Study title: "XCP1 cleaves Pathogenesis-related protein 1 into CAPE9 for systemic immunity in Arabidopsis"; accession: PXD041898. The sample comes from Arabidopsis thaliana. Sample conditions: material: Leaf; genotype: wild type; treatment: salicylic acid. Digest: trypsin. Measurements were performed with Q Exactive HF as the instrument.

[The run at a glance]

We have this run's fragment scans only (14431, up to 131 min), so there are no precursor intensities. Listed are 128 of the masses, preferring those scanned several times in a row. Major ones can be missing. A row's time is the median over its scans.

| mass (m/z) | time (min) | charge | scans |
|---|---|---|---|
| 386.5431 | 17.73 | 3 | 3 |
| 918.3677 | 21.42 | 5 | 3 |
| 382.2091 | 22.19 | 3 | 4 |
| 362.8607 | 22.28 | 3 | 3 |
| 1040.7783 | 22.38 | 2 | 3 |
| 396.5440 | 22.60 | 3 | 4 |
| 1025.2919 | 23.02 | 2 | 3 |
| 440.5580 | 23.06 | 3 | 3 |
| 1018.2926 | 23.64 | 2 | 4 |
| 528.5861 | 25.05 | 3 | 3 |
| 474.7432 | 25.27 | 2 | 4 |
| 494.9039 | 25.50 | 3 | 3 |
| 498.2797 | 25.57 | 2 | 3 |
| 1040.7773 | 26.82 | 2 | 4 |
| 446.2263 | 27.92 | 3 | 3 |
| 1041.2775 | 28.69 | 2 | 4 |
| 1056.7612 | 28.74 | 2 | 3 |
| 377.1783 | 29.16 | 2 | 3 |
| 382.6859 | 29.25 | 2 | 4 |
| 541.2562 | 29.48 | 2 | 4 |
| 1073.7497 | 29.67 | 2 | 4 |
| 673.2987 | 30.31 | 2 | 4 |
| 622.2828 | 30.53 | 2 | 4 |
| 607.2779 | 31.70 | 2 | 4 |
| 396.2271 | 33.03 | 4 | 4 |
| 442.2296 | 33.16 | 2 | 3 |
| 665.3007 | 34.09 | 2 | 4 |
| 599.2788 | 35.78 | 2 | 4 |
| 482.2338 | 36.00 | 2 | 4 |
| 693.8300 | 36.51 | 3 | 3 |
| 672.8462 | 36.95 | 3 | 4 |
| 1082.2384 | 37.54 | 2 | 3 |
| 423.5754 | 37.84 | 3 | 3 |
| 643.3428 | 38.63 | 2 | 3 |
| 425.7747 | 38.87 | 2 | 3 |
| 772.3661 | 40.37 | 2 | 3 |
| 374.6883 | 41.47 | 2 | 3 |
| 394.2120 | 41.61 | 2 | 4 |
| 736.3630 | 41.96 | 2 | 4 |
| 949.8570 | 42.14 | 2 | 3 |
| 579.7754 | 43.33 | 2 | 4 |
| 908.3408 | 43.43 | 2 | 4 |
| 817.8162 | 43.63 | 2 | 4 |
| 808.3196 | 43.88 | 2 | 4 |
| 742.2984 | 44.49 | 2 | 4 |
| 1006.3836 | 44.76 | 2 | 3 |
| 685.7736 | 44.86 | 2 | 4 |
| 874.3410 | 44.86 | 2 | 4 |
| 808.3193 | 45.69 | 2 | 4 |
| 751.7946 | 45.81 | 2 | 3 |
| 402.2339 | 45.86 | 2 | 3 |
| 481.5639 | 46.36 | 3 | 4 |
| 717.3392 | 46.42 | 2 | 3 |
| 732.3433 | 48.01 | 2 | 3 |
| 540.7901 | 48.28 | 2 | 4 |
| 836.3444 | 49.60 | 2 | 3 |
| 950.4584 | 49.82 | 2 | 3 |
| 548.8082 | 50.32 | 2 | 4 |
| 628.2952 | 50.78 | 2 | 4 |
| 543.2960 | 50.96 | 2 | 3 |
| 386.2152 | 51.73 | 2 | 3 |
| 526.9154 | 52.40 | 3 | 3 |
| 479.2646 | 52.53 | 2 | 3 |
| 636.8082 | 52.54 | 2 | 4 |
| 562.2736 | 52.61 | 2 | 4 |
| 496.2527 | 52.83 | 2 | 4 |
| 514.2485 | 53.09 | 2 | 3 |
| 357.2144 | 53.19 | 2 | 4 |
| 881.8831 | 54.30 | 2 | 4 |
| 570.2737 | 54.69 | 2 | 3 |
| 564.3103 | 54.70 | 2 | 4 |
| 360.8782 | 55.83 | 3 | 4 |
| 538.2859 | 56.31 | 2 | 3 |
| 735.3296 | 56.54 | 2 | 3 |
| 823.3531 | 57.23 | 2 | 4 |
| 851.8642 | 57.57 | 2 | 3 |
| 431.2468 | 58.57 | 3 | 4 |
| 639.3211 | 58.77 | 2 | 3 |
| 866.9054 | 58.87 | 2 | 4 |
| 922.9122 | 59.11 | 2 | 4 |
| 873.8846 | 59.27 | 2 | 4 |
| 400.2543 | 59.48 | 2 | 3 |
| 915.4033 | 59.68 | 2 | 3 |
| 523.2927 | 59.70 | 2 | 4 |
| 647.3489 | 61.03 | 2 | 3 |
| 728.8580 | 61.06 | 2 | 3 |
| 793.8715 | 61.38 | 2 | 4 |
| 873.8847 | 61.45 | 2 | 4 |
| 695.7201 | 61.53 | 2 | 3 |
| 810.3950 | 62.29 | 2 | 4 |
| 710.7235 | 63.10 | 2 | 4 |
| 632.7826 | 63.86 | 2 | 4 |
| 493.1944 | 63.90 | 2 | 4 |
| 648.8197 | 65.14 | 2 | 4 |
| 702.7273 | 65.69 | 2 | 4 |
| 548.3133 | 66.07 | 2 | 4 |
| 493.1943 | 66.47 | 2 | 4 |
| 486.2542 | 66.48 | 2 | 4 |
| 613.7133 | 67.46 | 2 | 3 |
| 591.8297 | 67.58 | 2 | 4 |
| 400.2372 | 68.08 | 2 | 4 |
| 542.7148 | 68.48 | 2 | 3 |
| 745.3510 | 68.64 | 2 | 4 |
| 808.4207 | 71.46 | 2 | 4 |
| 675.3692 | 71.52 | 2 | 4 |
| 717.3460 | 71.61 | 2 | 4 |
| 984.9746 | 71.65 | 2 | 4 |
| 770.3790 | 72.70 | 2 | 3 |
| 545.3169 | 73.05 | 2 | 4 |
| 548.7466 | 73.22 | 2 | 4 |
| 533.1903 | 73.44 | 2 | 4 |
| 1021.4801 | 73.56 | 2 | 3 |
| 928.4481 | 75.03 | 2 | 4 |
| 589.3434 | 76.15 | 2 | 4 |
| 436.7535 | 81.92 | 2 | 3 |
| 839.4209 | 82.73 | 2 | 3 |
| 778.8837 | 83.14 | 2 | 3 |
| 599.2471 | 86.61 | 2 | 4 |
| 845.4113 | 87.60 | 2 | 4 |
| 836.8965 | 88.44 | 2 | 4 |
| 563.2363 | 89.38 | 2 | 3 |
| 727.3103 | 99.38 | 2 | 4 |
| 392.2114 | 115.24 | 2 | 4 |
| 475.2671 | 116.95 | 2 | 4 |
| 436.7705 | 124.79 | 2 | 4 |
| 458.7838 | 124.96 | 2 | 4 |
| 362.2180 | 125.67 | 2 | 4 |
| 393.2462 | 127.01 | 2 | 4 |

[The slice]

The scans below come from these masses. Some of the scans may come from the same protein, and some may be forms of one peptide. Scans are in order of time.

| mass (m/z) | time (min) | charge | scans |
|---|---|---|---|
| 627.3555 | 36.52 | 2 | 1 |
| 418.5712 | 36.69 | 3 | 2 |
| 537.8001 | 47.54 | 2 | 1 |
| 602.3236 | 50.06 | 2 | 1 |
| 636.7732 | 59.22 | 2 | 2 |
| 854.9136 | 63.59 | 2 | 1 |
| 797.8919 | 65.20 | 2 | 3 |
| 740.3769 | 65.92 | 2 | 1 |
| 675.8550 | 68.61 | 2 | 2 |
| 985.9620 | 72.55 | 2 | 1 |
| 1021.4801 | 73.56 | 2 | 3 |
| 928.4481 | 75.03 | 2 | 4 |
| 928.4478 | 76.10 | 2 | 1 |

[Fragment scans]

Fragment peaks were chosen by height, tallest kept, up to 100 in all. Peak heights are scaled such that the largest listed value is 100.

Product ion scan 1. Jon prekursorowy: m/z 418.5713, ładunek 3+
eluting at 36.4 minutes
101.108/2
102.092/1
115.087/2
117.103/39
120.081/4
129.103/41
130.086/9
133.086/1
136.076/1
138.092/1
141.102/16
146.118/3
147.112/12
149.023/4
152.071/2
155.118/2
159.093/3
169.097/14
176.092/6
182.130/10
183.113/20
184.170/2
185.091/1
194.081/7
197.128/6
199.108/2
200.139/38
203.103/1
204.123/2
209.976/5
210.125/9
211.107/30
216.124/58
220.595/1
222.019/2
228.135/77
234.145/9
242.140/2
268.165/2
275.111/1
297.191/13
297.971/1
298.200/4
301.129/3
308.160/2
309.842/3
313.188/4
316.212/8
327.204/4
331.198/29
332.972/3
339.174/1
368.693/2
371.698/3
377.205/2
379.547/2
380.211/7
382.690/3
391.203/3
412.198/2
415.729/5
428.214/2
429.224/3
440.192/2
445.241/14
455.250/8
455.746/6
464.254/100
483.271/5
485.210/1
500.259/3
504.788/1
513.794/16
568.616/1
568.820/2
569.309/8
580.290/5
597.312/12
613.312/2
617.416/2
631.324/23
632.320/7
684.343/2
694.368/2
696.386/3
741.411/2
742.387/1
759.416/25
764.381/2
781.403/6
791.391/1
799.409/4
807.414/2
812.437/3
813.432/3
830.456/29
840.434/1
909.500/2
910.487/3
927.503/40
Ranked matches:
1. VQVPAKWNPSK, 0.99
From: Oxygen-evolving enhancer protein 2-1, chloroplastic (PSBP1, Q42029)
Fragment annotation: y(1) at 147.112, y(2) at 234.145, y(3) at 331.198, y(4) at 445.241, y(5) at 631.324, y(6) at 759.416, y(6)++ at 380.211, y(7) at 830.456, y(7)++ at 415.729, y(8) at 927.503, y(8)++ at 464.254, y(8)+++ at 309.842, y(9)++ at 513.794, b(2) at 228.135, b(3) at 327.204, y(1)-H2O at 129.103, y(1)-NH3 at 130.086, y(3)-H2O at 313.188, y(4)-NH3 at 428.214, y(5)-H2O at 613.312, y(6)-H2O at 741.411, y(6)-NH3 at 742.387, y(6)-NH3++ at 371.698, y(7)-H2O at 812.437, y(7)-NH3 at 813.432, y(8)-H2O at 909.500, y(8)-NH3 at 910.487, y(8)-H2O++ at 455.250, y(8)-NH3++ at 455.746, y(9)-H2O++ at 504.788, y(10)-H2O++ at 568.820, y(10)-NH3++ at 569.309, b(2)-H2O at 210.125, b(2)-NH3 at 211.107, a(2) at 200.139, int(PA-CO) at 141.102, int(PA) at 169.097, int(PS) at 185.091, int(VP) at 197.128, int(VPA) at 268.165, int(PAK) at 297.191, int(WN) at 301.129, int(KWN) at 429.224, int(PAKW) at 483.271, int(AKWN) at 500.259, int(PAKWN) at 597.312, int(PAKWNP) at 694.368, immonium K at 101.108, immonium W at 159.093

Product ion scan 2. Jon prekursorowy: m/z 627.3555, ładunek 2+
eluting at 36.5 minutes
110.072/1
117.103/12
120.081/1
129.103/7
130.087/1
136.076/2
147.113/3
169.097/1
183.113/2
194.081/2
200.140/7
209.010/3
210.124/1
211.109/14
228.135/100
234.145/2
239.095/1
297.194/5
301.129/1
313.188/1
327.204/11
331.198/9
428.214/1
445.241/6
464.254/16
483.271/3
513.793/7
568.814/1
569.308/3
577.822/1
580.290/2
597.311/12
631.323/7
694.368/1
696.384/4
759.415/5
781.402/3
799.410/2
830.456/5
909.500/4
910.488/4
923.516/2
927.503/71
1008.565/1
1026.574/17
Same neutral mass as scan 1, at another charge and at about the same time. Shared peaks include scan 1's y(3), y(4), y(5), y(6), y(7), y(8), y(8)++ and y(9)++.
Ranked matches:
1. VQVPAKWNPSK, 0.99
From: Oxygen-evolving enhancer protein 2-1, chloroplastic (PSBP1, Q42029)
Fragment annotation: y(1) at 147.113, y(2) at 234.145, y(3) at 331.198, y(4) at 445.241, y(5) at 631.323, y(6) at 759.415, y(7) at 830.456, y(8) at 927.503, y(8)++ at 464.254, y(9) at 1026.574, y(9)++ at 513.793, y(10)++ at 577.822, b(2) at 228.135, b(3) at 327.204, b(8) at 923.516, y(1)-H2O at 129.103, y(1)-NH3 at 130.087, y(3)-H2O at 313.188, y(4)-NH3 at 428.214, y(8)-H2O at 909.500, y(8)-NH3 at 910.488, y(9)-H2O at 1008.565, y(10)-H2O++ at 568.814, y(10)-NH3++ at 569.308, b(2)-H2O at 210.124, b(2)-NH3 at 211.109, a(2) at 200.140, int(PA) at 169.097, int(PAK) at 297.194, int(WN) at 301.129, int(PAKW) at 483.271, int(PAKWN) at 597.311, int(PAKWNP) at 694.368

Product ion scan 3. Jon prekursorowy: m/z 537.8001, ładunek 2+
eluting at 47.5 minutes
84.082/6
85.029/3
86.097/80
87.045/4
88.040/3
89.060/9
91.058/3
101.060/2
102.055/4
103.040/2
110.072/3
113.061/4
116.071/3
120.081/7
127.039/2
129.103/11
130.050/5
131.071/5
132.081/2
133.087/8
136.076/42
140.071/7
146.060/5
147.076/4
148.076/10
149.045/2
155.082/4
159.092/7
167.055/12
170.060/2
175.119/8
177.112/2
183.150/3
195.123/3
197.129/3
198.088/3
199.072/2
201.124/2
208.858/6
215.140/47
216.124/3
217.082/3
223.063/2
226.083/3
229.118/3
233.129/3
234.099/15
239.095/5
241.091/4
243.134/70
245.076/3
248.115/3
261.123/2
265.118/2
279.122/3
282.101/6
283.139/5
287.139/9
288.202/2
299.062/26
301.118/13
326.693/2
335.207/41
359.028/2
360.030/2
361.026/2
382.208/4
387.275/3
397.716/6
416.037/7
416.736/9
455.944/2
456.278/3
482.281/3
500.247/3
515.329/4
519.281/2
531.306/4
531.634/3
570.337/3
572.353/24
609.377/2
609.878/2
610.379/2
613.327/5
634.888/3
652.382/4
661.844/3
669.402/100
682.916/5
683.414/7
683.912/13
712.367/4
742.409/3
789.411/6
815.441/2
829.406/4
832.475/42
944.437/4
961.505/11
Ranked matches:
1. IEYPGQVLR, 0.99
From: Oxygen-evolving enhancer protein 2-1, chloroplastic (PSBP1, Q42029)
Fragment annotation: y(1) at 175.119, y(2) at 288.202, y(3) at 387.275, y(4) at 515.329, y(5) at 572.353, y(6) at 669.402, y(6)++ at 335.207, y(7) at 832.475, y(7)++ at 416.736, y(8) at 961.505, b(2) at 243.134, y(6)-NH3 at 652.382, y(6)-NH3++ at 326.693, y(7)-NH3 at 815.441, a(2) at 215.140, int(PG) at 155.082, int(YP-CO) at 233.129, int(YP) at 261.123, int(PGQ) at 283.139, int(PGQV) at 382.208, immonium L/I at 86.097, immonium E at 102.055, immonium Y at 136.076

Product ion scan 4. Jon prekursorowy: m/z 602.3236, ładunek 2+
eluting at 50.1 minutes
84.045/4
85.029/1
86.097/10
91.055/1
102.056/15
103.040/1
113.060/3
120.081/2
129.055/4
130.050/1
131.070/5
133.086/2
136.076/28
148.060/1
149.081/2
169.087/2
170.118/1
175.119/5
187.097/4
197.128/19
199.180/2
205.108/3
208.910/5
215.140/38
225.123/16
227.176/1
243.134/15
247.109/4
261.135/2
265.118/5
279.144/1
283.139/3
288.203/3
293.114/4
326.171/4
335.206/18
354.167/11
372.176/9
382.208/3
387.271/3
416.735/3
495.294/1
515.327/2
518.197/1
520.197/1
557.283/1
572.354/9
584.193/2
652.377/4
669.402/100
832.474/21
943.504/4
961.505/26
Relative to scan 3, this peptide measures about 129.05 Da heavier. Shared peaks include scan 3's y(3), y(4), y(5), y(6), y(6)++, y(7), y(7)++ and y(8). Shifted by that mass: that scan's b(2) to 372.176 (b(3) here).
Ranked matches:
1. EIEYPGQVLR, 0.99
From: Oxygen-evolving enhancer protein 2-1, chloroplastic (PSBP1, Q42029)
Fragment annotation: y(1) at 175.119, y(2) at 288.203, y(3) at 387.271, y(4) at 515.327, y(5) at 572.354, y(6) at 669.402, y(6)++ at 335.206, y(7) at 832.474, y(7)++ at 416.735, y(8) at 961.505, b(2) at 243.134, b(3) at 372.176, y(6)-NH3 at 652.377, y(8)-H2O at 943.504, b(2)-H2O at 225.123, b(3)-H2O at 354.167, a(1) at 102.056, a(2) at 215.140, int(EY-CO) at 265.118, int(PGQ) at 283.139, int(EY) at 293.114, int(PGQV) at 382.208, int(PGQVL) at 495.294, immonium E-H2O at 84.045, immonium L/I at 86.097, immonium Y at 136.076

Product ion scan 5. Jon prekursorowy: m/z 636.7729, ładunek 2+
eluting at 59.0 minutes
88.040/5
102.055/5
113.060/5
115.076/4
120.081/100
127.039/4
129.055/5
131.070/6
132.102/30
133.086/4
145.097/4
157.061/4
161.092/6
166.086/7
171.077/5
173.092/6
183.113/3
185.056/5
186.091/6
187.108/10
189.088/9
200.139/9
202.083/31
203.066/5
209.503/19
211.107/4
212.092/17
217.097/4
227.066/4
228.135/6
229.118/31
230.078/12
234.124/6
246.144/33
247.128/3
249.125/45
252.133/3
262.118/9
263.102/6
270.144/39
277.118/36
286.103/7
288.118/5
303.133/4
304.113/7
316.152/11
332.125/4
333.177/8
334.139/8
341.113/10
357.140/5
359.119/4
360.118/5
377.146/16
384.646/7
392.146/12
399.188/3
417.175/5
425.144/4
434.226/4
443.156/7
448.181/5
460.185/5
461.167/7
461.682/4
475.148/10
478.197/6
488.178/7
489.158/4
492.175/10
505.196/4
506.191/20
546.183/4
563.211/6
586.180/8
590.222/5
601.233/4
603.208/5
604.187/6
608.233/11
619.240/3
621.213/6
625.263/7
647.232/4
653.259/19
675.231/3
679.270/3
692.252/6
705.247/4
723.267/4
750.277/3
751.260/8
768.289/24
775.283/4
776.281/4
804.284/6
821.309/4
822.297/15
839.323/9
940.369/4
Ranked matches:
1. FEDNFDATSNL, 0.99
From: Oxygen-evolving enhancer protein 2-1, chloroplastic (PSBP1, Q42029)
Fragment annotation: y(1) at 132.102, y(2) at 246.144, y(3) at 333.177, y(4) at 434.226, b(2) at 277.118, b(3) at 392.146, b(4) at 506.191, b(5) at 653.259, b(6) at 768.289, b(7) at 839.323, b(8) at 940.369, y(2)-H2O at 228.135, y(2)-NH3 at 229.118, y(3)-NH3 at 316.152, b(4)-H2O at 488.178, b(4)-NH3 at 489.158, b(6)-H2O at 750.277, b(6)-NH3 at 751.260, b(7)-H2O at 821.309, b(7)-NH3 at 822.297, a(2) at 249.125, a(4) at 478.197, a(5) at 625.263, int(AT-CO) at 145.097, int(TS-CO) at 161.092, int(TS-H2O) at 171.077, int(AT) at 173.092, int(TS) at 189.088, int(SN) at 202.083, int(DN) at 230.078, int(NF-CO) at 234.124, int(NF) at 262.118, int(FD) at 263.102, int(DAT) at 288.118, int(TSN) at 303.133, int(FDA) at 334.139, int(EDN-H2O) at 341.113, int(EDN) at 359.119, int(DNF) at 377.146, int(NFDA) at 448.181, int(DNFD) at 492.175, immonium D at 88.040, immonium E at 102.055, immonium F at 120.081

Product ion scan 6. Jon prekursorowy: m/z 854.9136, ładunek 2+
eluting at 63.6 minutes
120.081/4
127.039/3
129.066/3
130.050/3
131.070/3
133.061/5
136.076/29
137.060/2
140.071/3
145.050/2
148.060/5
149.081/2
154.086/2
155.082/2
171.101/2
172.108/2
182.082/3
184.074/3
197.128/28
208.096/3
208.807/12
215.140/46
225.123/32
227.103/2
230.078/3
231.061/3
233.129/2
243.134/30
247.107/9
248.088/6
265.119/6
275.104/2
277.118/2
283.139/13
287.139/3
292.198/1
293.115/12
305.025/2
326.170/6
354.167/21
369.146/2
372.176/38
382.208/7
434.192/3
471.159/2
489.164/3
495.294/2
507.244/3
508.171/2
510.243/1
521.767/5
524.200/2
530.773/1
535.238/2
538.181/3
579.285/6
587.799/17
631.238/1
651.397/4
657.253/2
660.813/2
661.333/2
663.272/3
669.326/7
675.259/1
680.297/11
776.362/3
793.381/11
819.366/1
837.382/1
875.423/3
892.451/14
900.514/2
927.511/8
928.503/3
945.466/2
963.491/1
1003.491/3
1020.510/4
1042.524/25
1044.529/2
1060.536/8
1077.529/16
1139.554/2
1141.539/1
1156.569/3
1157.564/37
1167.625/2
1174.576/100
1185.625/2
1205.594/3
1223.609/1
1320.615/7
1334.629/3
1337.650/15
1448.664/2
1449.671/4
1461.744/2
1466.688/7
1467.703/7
Compared with scan 4, this peptide measures about 505.18 Da heavier. Recurring here: that scan's b(2) and b(3). Moved by the same mass: scan 4's y(1) to 680.297 (y(5) here), y(2) to 793.381 (y(6) here), y(3) to 892.451 (y(7) here), y(4) to 1020.510 (y(8) here), y(5) to 1077.529 (y(9) here).
Ranked matches:
1. EIEYPGQVLRFEDN, 0.99
From: Oxygen-evolving enhancer protein 2-1, chloroplastic (PSBP1, Q42029)
Fragment annotation: y(1) at 133.061, y(2) at 248.088, y(4) at 524.200, y(5) at 680.297, y(6) at 793.381, y(7) at 892.451, y(8) at 1020.510, y(9) at 1077.529, y(10) at 1174.576, y(10)++ at 587.799, y(11) at 1337.650, y(11)++ at 669.326, y(12) at 1466.688, b(2) at 243.134, b(3) at 372.176, b(4) at 535.238, b(10) at 1185.625, b(12) at 1461.744, y(2)-H2O at 230.078, y(2)-NH3 at 231.061, y(5)-NH3 at 663.272, y(6)-NH3 at 776.362, y(7)-NH3 at 875.423, y(8)-NH3 at 1003.491, y(10)-H2O at 1156.569, y(10)-NH3 at 1157.564, y(10)-NH3++ at 579.285, y(11)-NH3 at 1320.615, y(11)-NH3++ at 660.813, y(12)-H2O at 1448.664, y(12)-NH3 at 1449.671, b(2)-H2O at 225.123, b(3)-H2O at 354.167, b(10)-H2O at 1167.625, a(2) at 215.140, a(4) at 507.244, int(PG) at 155.082, int(EY-CO) at 265.119, int(EY-H2O) at 275.104, int(FE) at 277.118, int(PGQ) at 283.139, int(EY) at 293.115, int(PGQV) at 382.208, int(PGQVL) at 495.294, int(PGQVLR) at 651.397, immonium F at 120.081, immonium Y at 136.076, y(12) M+1 at 1467.703

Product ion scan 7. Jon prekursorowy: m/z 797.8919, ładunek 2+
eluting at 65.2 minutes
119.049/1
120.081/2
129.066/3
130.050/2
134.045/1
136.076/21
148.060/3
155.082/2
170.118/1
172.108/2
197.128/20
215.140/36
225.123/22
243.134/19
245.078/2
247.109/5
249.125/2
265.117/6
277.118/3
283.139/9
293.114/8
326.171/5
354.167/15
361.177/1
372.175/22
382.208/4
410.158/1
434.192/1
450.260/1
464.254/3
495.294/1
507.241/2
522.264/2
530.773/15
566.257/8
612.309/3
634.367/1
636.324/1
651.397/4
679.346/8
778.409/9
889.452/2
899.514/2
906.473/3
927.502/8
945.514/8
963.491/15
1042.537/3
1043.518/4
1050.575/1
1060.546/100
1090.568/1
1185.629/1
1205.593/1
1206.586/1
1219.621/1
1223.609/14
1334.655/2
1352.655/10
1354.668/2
Relative to scan 6, this peptide measures about 114.04 Da lighter. Shared peaks include scan 6's b(2), b(3) and b(10). Moved by the same mass: scan 6's y(2) to 134.045 (y(1) here), y(4) to 410.158 (y(3) here), y(5) to 566.257 (y(4) here), y(6) to 679.346 (y(5) here), y(7) to 778.409 (y(6) here).
Ranked matches:
1. EIEYPGQVLRFED, 0.99
From: Oxygen-evolving enhancer protein 2-1, chloroplastic (PSBP1, Q42029)
Fragment annotation: y(1) at 134.045, y(3) at 410.158, y(4) at 566.257, y(5) at 679.346, y(6) at 778.409, y(7) at 906.473, y(8) at 963.491, y(9) at 1060.546, y(9)++ at 530.773, y(10) at 1223.609, y(10)++ at 612.309, y(11) at 1352.655, b(2) at 243.134, b(3) at 372.175, b(10) at 1185.629, y(2)-H2O at 245.078, y(7)-NH3 at 889.452, y(9)-H2O at 1042.537, y(9)-NH3 at 1043.518, y(9)-NH3++ at 522.264, y(10)-H2O at 1205.593, y(10)-NH3 at 1206.586, y(11)-H2O at 1334.655, b(2)-H2O at 225.123, b(3)-H2O at 354.167, a(2) at 215.140, int(PG) at 155.082, int(FE-CO) at 249.125, int(EY-CO) at 265.117, int(FE) at 277.118, int(PGQ) at 283.139, int(EY) at 293.114, int(PGQV) at 382.208, int(PGQVL) at 495.294, int(PGQVLR) at 651.397, immonium F at 120.081, immonium Y at 136.076

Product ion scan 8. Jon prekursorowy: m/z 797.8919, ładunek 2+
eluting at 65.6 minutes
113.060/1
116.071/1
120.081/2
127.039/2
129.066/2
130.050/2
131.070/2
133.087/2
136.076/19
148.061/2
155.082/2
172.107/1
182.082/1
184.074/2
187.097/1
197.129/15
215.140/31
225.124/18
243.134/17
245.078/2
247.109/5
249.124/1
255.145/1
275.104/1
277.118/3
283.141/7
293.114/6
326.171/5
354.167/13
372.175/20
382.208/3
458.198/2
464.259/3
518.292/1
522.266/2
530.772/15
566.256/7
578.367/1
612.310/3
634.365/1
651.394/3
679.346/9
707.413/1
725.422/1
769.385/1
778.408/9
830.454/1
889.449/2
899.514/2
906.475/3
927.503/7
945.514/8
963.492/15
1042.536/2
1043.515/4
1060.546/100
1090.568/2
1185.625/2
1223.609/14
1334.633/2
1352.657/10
Same precursor as scan 7 and at about the same time. Recurring here: that scan's y(6), y(7), y(8), y(9), y(9)++, y(10), y(10)++ and y(11).
Ranked matches:
1. EIEYPGQVLRFED, 0.99
From: Oxygen-evolving enhancer protein 2-1, chloroplastic (PSBP1, Q42029)
Fragment annotation: y(4) at 566.256, y(5) at 679.346, y(6) at 778.408, y(7) at 906.475, y(8) at 963.492, y(9) at 1060.546, y(9)++ at 530.772, y(10) at 1223.609, y(10)++ at 612.310, y(11) at 1352.657, b(2) at 243.134, b(3) at 372.175, b(10) at 1185.625, y(2)-H2O at 245.078, y(7)-NH3 at 889.449, y(9)-H2O at 1042.536, y(9)-NH3 at 1043.515, y(9)-NH3++ at 522.266, y(11)-H2O at 1334.633, b(2)-H2O at 225.124, b(3)-H2O at 354.167, a(2) at 215.140, int(PG) at 155.082, int(FE-CO) at 249.124, int(EY-H2O) at 275.104, int(FE) at 277.118, int(PGQ) at 283.141, int(EY) at 293.114, int(PGQV) at 382.208, int(PGQVLR) at 651.394, immonium F at 120.081, immonium Y at 136.076

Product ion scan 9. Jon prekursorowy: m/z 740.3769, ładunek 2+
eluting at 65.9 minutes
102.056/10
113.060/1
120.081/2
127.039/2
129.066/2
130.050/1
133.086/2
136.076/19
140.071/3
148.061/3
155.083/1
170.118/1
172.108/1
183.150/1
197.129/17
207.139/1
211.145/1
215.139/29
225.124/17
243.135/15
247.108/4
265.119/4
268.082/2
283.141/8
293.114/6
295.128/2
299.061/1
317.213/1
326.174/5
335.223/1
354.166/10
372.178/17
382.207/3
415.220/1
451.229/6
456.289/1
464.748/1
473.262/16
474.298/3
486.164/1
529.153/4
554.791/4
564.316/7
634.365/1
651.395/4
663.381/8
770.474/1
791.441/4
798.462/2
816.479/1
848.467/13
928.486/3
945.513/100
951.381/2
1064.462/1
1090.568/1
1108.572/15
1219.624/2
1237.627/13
Relative to scan 7, this peptide measures about 115.03 Da lighter. The peaks in common include that scan's b(2) and b(3). Shifted by that mass: scan 7's y(3) to 295.128 (y(2) here), y(4) to 451.229 (y(3) here), y(5) to 564.316 (y(4) here), y(6) to 663.381 (y(5) here), y(7) to 791.441 (y(6) here).
Ranked matches:
1. EIEYPGQVLRFE, 0.99
From: Oxygen-evolving enhancer protein 2-1, chloroplastic (PSBP1, Q42029)
Fragment annotation: y(1) at 148.061, y(2) at 295.128, y(3) at 451.229, y(4) at 564.316, y(5) at 663.381, y(6) at 791.441, y(7) at 848.467, y(8) at 945.513, y(8)++ at 473.262, y(9) at 1108.572, y(9)++ at 554.791, y(10) at 1237.627, b(2) at 243.135, b(3) at 372.178, y(1)-H2O at 130.050, y(8)-NH3 at 928.486, y(8)-NH3++ at 464.748, y(9)-H2O at 1090.568, y(10)-H2O at 1219.624, b(2)-H2O at 225.124, b(3)-H2O at 354.166, a(1) at 102.056, a(2) at 215.139, int(PG) at 155.083, int(EY-CO) at 265.119, int(PGQ) at 283.141, int(EY) at 293.114, int(PGQV) at 382.207, int(PGQVLR) at 651.395, immonium F at 120.081, immonium Y at 136.076

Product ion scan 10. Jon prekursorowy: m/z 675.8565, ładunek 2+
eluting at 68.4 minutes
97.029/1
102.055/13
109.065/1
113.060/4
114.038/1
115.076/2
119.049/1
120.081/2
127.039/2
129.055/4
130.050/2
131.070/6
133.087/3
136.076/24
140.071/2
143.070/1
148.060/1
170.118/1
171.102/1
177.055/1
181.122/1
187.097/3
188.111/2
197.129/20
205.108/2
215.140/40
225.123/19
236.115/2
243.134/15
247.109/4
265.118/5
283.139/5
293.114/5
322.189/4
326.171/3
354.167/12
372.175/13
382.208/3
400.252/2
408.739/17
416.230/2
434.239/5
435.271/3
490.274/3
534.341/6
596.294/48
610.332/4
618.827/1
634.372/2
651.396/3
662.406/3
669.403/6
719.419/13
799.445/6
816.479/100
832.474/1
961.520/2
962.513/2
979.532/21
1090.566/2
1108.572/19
Compared with scan 9, the neutral mass is about 129.04 Da lighter. Recurring here: that scan's b(2) and b(3). Shifted by that mass: that scan's y(3) to 322.189 (y(2) here), y(4) to 435.271 (y(3) here), y(5) to 534.341 (y(4) here), y(6) to 662.406 (y(5) here), y(7) to 719.419 (y(6) here).
Ranked matches:
1. EIEYPGQVLRF, 0.99
From: Oxygen-evolving enhancer protein 2-1, chloroplastic (PSBP1, Q42029)
Fragment annotation: y(2) at 322.189, y(3) at 435.271, y(4) at 534.341, y(5) at 662.406, y(6) at 719.419, y(7) at 816.479, y(7)++ at 408.739, y(8) at 979.532, y(8)++ at 490.274, y(9) at 1108.572, b(2) at 243.134, b(3) at 372.175, y(7)-NH3 at 799.445, y(8)-NH3 at 962.513, y(9)-H2O at 1090.566, b(2)-H2O at 225.123, b(3)-H2O at 354.167, a(1) at 102.055, a(2) at 215.140, int(EY-CO) at 265.118, int(PGQ) at 283.139, int(EY) at 293.114, int(PGQV) at 382.208, int(PGQVLR) at 651.396, immonium F at 120.081, immonium Y at 136.076

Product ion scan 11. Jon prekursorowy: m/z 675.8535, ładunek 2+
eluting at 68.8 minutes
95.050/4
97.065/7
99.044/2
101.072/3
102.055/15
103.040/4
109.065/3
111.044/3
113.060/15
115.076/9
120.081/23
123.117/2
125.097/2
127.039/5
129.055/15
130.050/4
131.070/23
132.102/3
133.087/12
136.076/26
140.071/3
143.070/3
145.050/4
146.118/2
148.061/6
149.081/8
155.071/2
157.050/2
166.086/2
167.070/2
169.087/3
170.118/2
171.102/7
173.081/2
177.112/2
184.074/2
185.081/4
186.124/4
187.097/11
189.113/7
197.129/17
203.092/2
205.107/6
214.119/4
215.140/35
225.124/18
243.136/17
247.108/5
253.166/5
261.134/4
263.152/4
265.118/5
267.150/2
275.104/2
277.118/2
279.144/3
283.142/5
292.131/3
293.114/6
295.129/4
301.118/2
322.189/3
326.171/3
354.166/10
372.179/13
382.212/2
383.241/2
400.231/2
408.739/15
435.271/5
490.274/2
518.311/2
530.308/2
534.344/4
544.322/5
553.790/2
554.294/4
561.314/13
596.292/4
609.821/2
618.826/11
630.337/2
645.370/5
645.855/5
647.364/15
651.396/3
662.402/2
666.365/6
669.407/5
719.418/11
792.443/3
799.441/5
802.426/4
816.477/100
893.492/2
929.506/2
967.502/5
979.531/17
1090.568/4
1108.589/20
Same precursor as scan 10 and at about the same time. Shared peaks include scan 10's y(4), y(5), y(6), y(7), y(7)++, y(8), y(8)++ and y(9).
Ranked matches:
1. EIEYPGQVLRF, 0.99
From: Oxygen-evolving enhancer protein 2-1, chloroplastic (PSBP1, Q42029)
Fragment annotation: y(1) at 166.086, y(2) at 322.189, y(3) at 435.271, y(4) at 534.344, y(5) at 662.402, y(6) at 719.418, y(7) at 816.477, y(7)++ at 408.739, y(8) at 979.531, y(8)++ at 490.274, y(9) at 1108.589, b(2) at 243.136, b(3) at 372.179, y(5)-NH3 at 645.370, y(7)-NH3 at 799.441, y(7)-NH3++ at 400.231, y(9)-H2O at 1090.568, b(2)-H2O at 225.124, b(3)-H2O at 354.166, a(1) at 102.055, a(2) at 215.140, int(EY-CO) at 265.118, int(EY-H2O) at 275.104, int(PGQ) at 283.142, int(EY) at 293.114, int(PGQV) at 382.212, int(PGQVLR) at 651.396, immonium Q at 101.072, immonium F at 120.081, immonium Y at 136.076

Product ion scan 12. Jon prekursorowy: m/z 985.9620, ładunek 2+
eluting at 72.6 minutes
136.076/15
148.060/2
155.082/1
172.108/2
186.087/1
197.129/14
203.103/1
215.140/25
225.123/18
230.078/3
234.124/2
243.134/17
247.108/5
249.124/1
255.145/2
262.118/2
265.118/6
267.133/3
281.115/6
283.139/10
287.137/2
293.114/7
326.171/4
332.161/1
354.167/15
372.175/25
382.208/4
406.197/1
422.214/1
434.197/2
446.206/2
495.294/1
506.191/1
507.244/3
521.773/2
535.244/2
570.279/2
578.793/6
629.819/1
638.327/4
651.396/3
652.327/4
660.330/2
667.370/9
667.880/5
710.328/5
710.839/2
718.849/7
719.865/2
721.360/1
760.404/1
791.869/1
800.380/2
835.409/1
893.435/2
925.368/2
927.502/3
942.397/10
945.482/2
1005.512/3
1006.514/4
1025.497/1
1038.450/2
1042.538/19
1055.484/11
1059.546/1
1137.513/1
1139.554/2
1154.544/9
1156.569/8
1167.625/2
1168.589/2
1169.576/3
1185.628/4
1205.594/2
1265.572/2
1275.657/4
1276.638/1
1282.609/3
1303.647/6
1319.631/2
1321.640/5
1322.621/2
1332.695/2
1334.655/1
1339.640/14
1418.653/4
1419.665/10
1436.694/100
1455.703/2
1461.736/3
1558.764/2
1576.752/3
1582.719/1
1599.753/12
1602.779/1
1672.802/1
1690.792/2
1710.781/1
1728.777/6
Relative to scan 6, the neutral mass is about 262.10 Da heavier. The peaks in common include that scan's b(2), b(3), b(4), b(10) and b(12). Moved by the same mass: scan 6's y(5) to 942.397 (y(7) here), y(6) to 1055.484 (y(8) here), y(7) to 1154.544 (y(9) here), y(8) to 1282.609 (y(10) here), y(9) to 1339.640 (y(11) here).
Ranked matches:
1. EIEYPGQVLRFEDNFD, 0.99
From: Oxygen-evolving enhancer protein 2-1, chloroplastic (PSBP1, Q42029)
Fragment annotation: y(2) at 281.115, y(7) at 942.397, y(8) at 1055.484, y(9) at 1154.544, y(10) at 1282.609, y(11) at 1339.640, y(12) at 1436.694, y(12)++ at 718.849, y(13) at 1599.753, y(13)++ at 800.380, y(14) at 1728.777, b(2) at 243.134, b(3) at 372.175, b(4) at 535.244, b(10) at 1185.628, b(11) at 1332.695, b(12) at 1461.736, b(13) at 1576.752, b(14) at 1690.792, y(7)-NH3 at 925.368, y(8)-NH3 at 1038.450, y(9)-NH3 at 1137.513, y(10)-NH3 at 1265.572, y(11)-H2O at 1321.640, y(11)-NH3 at 1322.621, y(12)-H2O at 1418.653, y(12)-NH3 at 1419.665, y(12)-NH3++ at 710.328, y(13)-NH3 at 1582.719, y(13)-NH3++ at 791.869, y(14)-H2O at 1710.781, b(2)-H2O at 225.123, b(3)-H2O at 354.167, b(10)-H2O at 1167.625, b(10)-NH3 at 1168.589, b(13)-H2O at 1558.764, b(14)-H2O at 1672.802, a(2) at 215.140, a(4) at 507.244, int(PG) at 155.082, int(GQ) at 186.087, int(DN) at 230.078, int(NF-CO) at 234.124, int(NF) at 262.118, int(EY-CO) at 265.118, int(PGQ) at 283.139, int(EY) at 293.114, int(PGQV) at 382.208, int(IEY) at 406.197, int(YPGQ) at 446.206, int(PGQVL) at 495.294, int(FEDN) at 506.191, int(PGQVLR) at 651.396, immonium Y at 136.076

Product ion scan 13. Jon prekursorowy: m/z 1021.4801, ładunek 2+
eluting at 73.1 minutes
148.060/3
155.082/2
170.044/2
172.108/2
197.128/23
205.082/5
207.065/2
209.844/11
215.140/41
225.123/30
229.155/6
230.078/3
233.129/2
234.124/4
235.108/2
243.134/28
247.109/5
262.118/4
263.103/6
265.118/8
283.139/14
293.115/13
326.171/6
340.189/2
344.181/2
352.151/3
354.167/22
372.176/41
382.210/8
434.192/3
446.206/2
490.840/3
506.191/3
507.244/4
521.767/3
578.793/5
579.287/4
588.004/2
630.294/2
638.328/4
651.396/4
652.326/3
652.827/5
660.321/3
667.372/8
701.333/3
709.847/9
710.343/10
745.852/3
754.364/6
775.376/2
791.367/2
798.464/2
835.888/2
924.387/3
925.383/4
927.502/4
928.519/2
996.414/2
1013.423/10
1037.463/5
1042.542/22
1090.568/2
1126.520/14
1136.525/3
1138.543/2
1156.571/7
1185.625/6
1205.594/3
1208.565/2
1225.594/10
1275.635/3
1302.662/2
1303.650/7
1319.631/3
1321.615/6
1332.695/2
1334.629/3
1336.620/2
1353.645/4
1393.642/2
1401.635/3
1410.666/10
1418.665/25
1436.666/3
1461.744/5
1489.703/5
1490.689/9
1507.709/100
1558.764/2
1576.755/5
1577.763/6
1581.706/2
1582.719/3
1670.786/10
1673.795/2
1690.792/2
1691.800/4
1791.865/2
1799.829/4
Relative to scan 12, this peptide measures about 71.04 Da heavier. Recurring here: that scan's b(2), b(3), b(10), b(11), b(12), b(13) and b(14). Shifted by that mass: that scan's y(2) to 352.151 (y(3) here), y(7) to 1013.423 (y(8) here), y(8) to 1126.520 (y(9) here), y(9) to 1225.594 (y(10) here), y(10) to 1353.645 (y(11) here).
Ranked matches:
1. EIEYPGQVLRFEDNFDA, 0.99
From: Oxygen-evolving enhancer protein 2-1, chloroplastic (PSBP1, Q42029)
Fragment annotation: y(2) at 205.082, y(3) at 352.151, y(8) at 1013.423, y(9) at 1126.520, y(10) at 1225.594, y(11) at 1353.645, y(12) at 1410.666, y(13) at 1507.709, y(13)++ at 754.364, y(14) at 1670.786, y(14)++ at 835.888, y(15) at 1799.829, b(2) at 243.134, b(3) at 372.176, b(10) at 1185.625, b(11) at 1332.695, b(12) at 1461.744, b(13) at 1576.755, b(14) at 1690.792, y(8)-NH3 at 996.414, y(10)-NH3 at 1208.565, y(11)-NH3 at 1336.620, y(12)-NH3 at 1393.642, y(13)-H2O at 1489.703, y(13)-NH3 at 1490.689, y(13)-NH3++ at 745.852, b(2)-H2O at 225.123, b(3)-H2O at 354.167, b(13)-H2O at 1558.764, b(14)-NH3 at 1673.795, a(2) at 215.140, a(3) at 344.181, int(PG) at 155.082, int(DN) at 230.078, int(NF-CO) at 234.124, int(FD-CO) at 235.108, int(NF) at 262.118, int(FD) at 263.103, int(EY-CO) at 265.118, int(PGQ) at 283.139, int(EY) at 293.115, int(PGQV) at 382.210, int(YPGQ) at 446.206, int(FEDN) at 506.191, int(PGQVLR) at 651.396, b(13) M+1 at 1577.763

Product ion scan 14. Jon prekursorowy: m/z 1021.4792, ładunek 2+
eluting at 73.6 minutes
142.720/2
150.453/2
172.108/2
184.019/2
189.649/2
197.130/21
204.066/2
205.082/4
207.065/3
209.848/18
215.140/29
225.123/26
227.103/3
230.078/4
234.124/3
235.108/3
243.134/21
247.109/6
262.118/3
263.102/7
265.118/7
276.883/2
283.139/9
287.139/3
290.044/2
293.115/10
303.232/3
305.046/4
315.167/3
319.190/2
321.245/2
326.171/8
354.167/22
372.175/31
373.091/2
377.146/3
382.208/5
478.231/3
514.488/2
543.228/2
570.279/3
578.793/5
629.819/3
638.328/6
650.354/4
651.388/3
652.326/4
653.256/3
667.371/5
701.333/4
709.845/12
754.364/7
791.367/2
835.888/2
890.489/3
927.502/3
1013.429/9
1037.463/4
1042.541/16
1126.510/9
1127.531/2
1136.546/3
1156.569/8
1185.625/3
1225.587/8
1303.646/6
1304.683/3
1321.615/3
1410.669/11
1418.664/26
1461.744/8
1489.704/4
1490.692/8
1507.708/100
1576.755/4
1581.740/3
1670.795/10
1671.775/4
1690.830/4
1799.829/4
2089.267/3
The same precursor as scan 13 and at about the same time. Shared peaks include that scan's y(9), y(10), y(12), y(13), y(13)++, y(14), y(14)++ and y(15).
Ranked matches:
1. EIEYPGQVLRFEDNFDA, 0.99
From: Oxygen-evolving enhancer protein 2-1, chloroplastic (PSBP1, Q42029)
Fragment annotation: y(2) at 205.082, y(8) at 1013.429, y(9) at 1126.510, y(10) at 1225.587, y(12) at 1410.669, y(13) at 1507.708, y(13)++ at 754.364, y(14) at 1670.795, y(14)++ at 835.888, y(15) at 1799.829, b(2) at 243.134, b(3) at 372.175, b(10) at 1185.625, b(12) at 1461.744, b(13) at 1576.755, b(14) at 1690.830, y(13)-H2O at 1489.704, y(13)-NH3 at 1490.692, b(2)-H2O at 225.123, b(3)-H2O at 354.167, a(2) at 215.140, int(DN) at 230.078, int(NF-CO) at 234.124, int(FD-CO) at 235.108, int(NF) at 262.118, int(FD) at 263.102, int(EY-CO) at 265.118, int(PGQ) at 283.139, int(EY) at 293.115, int(DNF) at 377.146, int(PGQV) at 382.208

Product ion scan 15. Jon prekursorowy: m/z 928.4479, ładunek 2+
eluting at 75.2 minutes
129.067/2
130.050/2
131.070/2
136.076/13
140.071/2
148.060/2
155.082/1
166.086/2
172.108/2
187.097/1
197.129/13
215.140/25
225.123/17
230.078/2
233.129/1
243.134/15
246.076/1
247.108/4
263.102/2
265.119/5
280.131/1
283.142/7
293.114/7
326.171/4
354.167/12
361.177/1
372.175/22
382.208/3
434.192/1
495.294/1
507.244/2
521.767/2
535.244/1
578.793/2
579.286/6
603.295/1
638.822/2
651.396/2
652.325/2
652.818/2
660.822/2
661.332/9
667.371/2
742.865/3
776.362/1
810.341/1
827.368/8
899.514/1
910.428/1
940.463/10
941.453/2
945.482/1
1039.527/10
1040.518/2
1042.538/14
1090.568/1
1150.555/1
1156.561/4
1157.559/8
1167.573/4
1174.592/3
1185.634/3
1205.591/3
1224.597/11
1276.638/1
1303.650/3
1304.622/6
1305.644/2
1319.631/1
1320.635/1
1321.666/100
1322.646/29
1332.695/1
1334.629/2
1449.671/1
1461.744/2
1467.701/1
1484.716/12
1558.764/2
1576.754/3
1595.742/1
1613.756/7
Compared with scan 12, this peptide measures about 115.03 Da lighter. The peaks in common include that scan's b(2), b(3), b(4), b(10), b(11), b(12) and b(13). Moved by the same mass: that scan's y(2) to 166.086 (y(1) here), y(7) to 827.368 (y(6) here), y(8) to 940.463 (y(7) here), y(9) to 1039.527 (y(8) here), y(10) to 1167.573 (y(9) here).
Ranked matches:
1. EIEYPGQVLRFEDNF, 0.99
From: Oxygen-evolving enhancer protein 2-1, chloroplastic (PSBP1, Q42029)
Fragment annotation: y(1) at 166.086, y(2) at 280.131, y(6) at 827.368, y(7) at 940.463, y(8) at 1039.527, y(9) at 1167.573, y(10) at 1224.597, y(11) at 1321.666, y(11)++ at 661.332, y(12) at 1484.716, y(12)++ at 742.865, y(13) at 1613.756, b(2) at 243.134, b(3) at 372.175, b(4) at 535.244, b(10) at 1185.634, b(11) at 1332.695, b(12) at 1461.744, b(13) at 1576.754, y(2)-NH3 at 263.102, y(6)-NH3 at 810.341, y(9)-NH3 at 1150.555, y(11)-H2O at 1303.650, y(11)-NH3 at 1304.622, y(11)-H2O++ at 652.325, y(11)-NH3++ at 652.818, y(12)-NH3 at 1467.701, y(13)-H2O at 1595.742, b(2)-H2O at 225.123, b(3)-H2O at 354.167, b(13)-H2O at 1558.764, a(2) at 215.140, a(4) at 507.244, int(PG) at 155.082, int(DN) at 230.078, int(EY-CO) at 265.119, int(PGQ) at 283.142, int(EY) at 293.114, int(PGQV) at 382.208, int(PGQVL) at 495.294, int(PGQVLR) at 651.396, immonium Y at 136.076

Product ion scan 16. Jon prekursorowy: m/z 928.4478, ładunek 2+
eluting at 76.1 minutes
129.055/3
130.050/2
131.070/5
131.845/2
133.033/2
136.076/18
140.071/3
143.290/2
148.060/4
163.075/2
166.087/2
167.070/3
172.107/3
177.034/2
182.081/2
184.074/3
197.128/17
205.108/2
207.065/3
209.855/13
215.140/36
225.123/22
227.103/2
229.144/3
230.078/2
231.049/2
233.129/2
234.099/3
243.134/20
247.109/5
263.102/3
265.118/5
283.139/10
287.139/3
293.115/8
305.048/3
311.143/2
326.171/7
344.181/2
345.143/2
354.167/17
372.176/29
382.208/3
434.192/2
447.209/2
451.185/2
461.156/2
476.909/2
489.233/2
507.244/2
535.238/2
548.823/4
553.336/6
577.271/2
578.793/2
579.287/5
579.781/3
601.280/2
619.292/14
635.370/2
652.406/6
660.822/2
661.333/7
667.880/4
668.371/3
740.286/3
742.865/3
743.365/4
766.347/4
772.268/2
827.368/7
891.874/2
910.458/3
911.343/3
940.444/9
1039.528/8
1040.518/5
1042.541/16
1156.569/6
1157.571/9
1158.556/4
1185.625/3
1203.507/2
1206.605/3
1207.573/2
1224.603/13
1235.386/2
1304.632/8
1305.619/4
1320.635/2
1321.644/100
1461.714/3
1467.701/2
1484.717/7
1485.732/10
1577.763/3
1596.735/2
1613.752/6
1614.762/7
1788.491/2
Same precursor as scan 15. Shared peaks include scan 15's y(7), y(8), y(10), y(11), y(11)++, y(12), y(12)++ and y(13).
Ranked matches:
1. EIEYPGQVLRFEDNF, 0.99
From: Oxygen-evolving enhancer protein 2-1, chloroplastic (PSBP1, Q42029)
Fragment annotation: y(1) at 166.087, y(6) at 827.368, y(7) at 940.444, y(8) at 1039.528, y(10) at 1224.603, y(11) at 1321.644, y(11)++ at 661.333, y(12) at 1484.717, y(12)++ at 742.865, y(13) at 1613.752, b(2) at 243.134, b(3) at 372.176, b(4) at 535.238, b(10) at 1185.625, b(12) at 1461.714, y(2)-NH3 at 263.102, y(10)-H2O at 1206.605, y(10)-NH3 at 1207.573, y(11)-NH3 at 1304.632, y(12)-NH3 at 1467.701, y(13)-NH3 at 1596.735, b(2)-H2O at 225.123, b(3)-H2O at 354.167, a(2) at 215.140, a(3) at 344.181, a(4) at 507.244, int(DN) at 230.078, int(EY-CO) at 265.118, int(PGQ) at 283.139, int(EY) at 293.115, int(PGQV) at 382.208, immonium Y at 136.076, y(12)++ M+1 at 743.365, y(12) M+1 at 1485.732, y(13) M+1 at 1614.762

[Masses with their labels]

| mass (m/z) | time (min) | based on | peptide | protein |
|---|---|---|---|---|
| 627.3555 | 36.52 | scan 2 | VQVPAKWNPSK | PSBP1 |
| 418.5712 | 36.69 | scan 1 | VQVPAKWNPSK | PSBP1 |
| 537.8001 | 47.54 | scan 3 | IEYPGQVLR | PSBP1 |
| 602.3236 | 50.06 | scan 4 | EIEYPGQVLR | PSBP1 |
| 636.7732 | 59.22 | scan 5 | FEDNFDATSNL | PSBP1 |
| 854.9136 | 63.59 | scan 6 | EIEYPGQVLRFEDN | PSBP1 |
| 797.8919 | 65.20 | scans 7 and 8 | EIEYPGQVLRFED | PSBP1 |
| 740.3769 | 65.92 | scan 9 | EIEYPGQVLRFE | PSBP1 |
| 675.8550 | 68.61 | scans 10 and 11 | EIEYPGQVLRF | PSBP1 |
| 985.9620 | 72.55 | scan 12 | EIEYPGQVLRFEDNFD | PSBP1 |
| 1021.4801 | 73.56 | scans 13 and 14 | EIEYPGQVLRFEDNFDA | PSBP1 |
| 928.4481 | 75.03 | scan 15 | EIEYPGQVLRFEDNF | PSBP1 |
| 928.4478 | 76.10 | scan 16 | EIEYPGQVLRFEDNF | PSBP1 |

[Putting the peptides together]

- Scans 1, 2, 3, 4, 5, 6, 7, 8, 9, 10, 11, 12, 13, 14, 15 and 16: 11 peptides of Oxygen-evolving enhancer protein 2-1, chloroplastic (PSBP1, Q42029). These scans cover residues 105-136 of its 263 residues.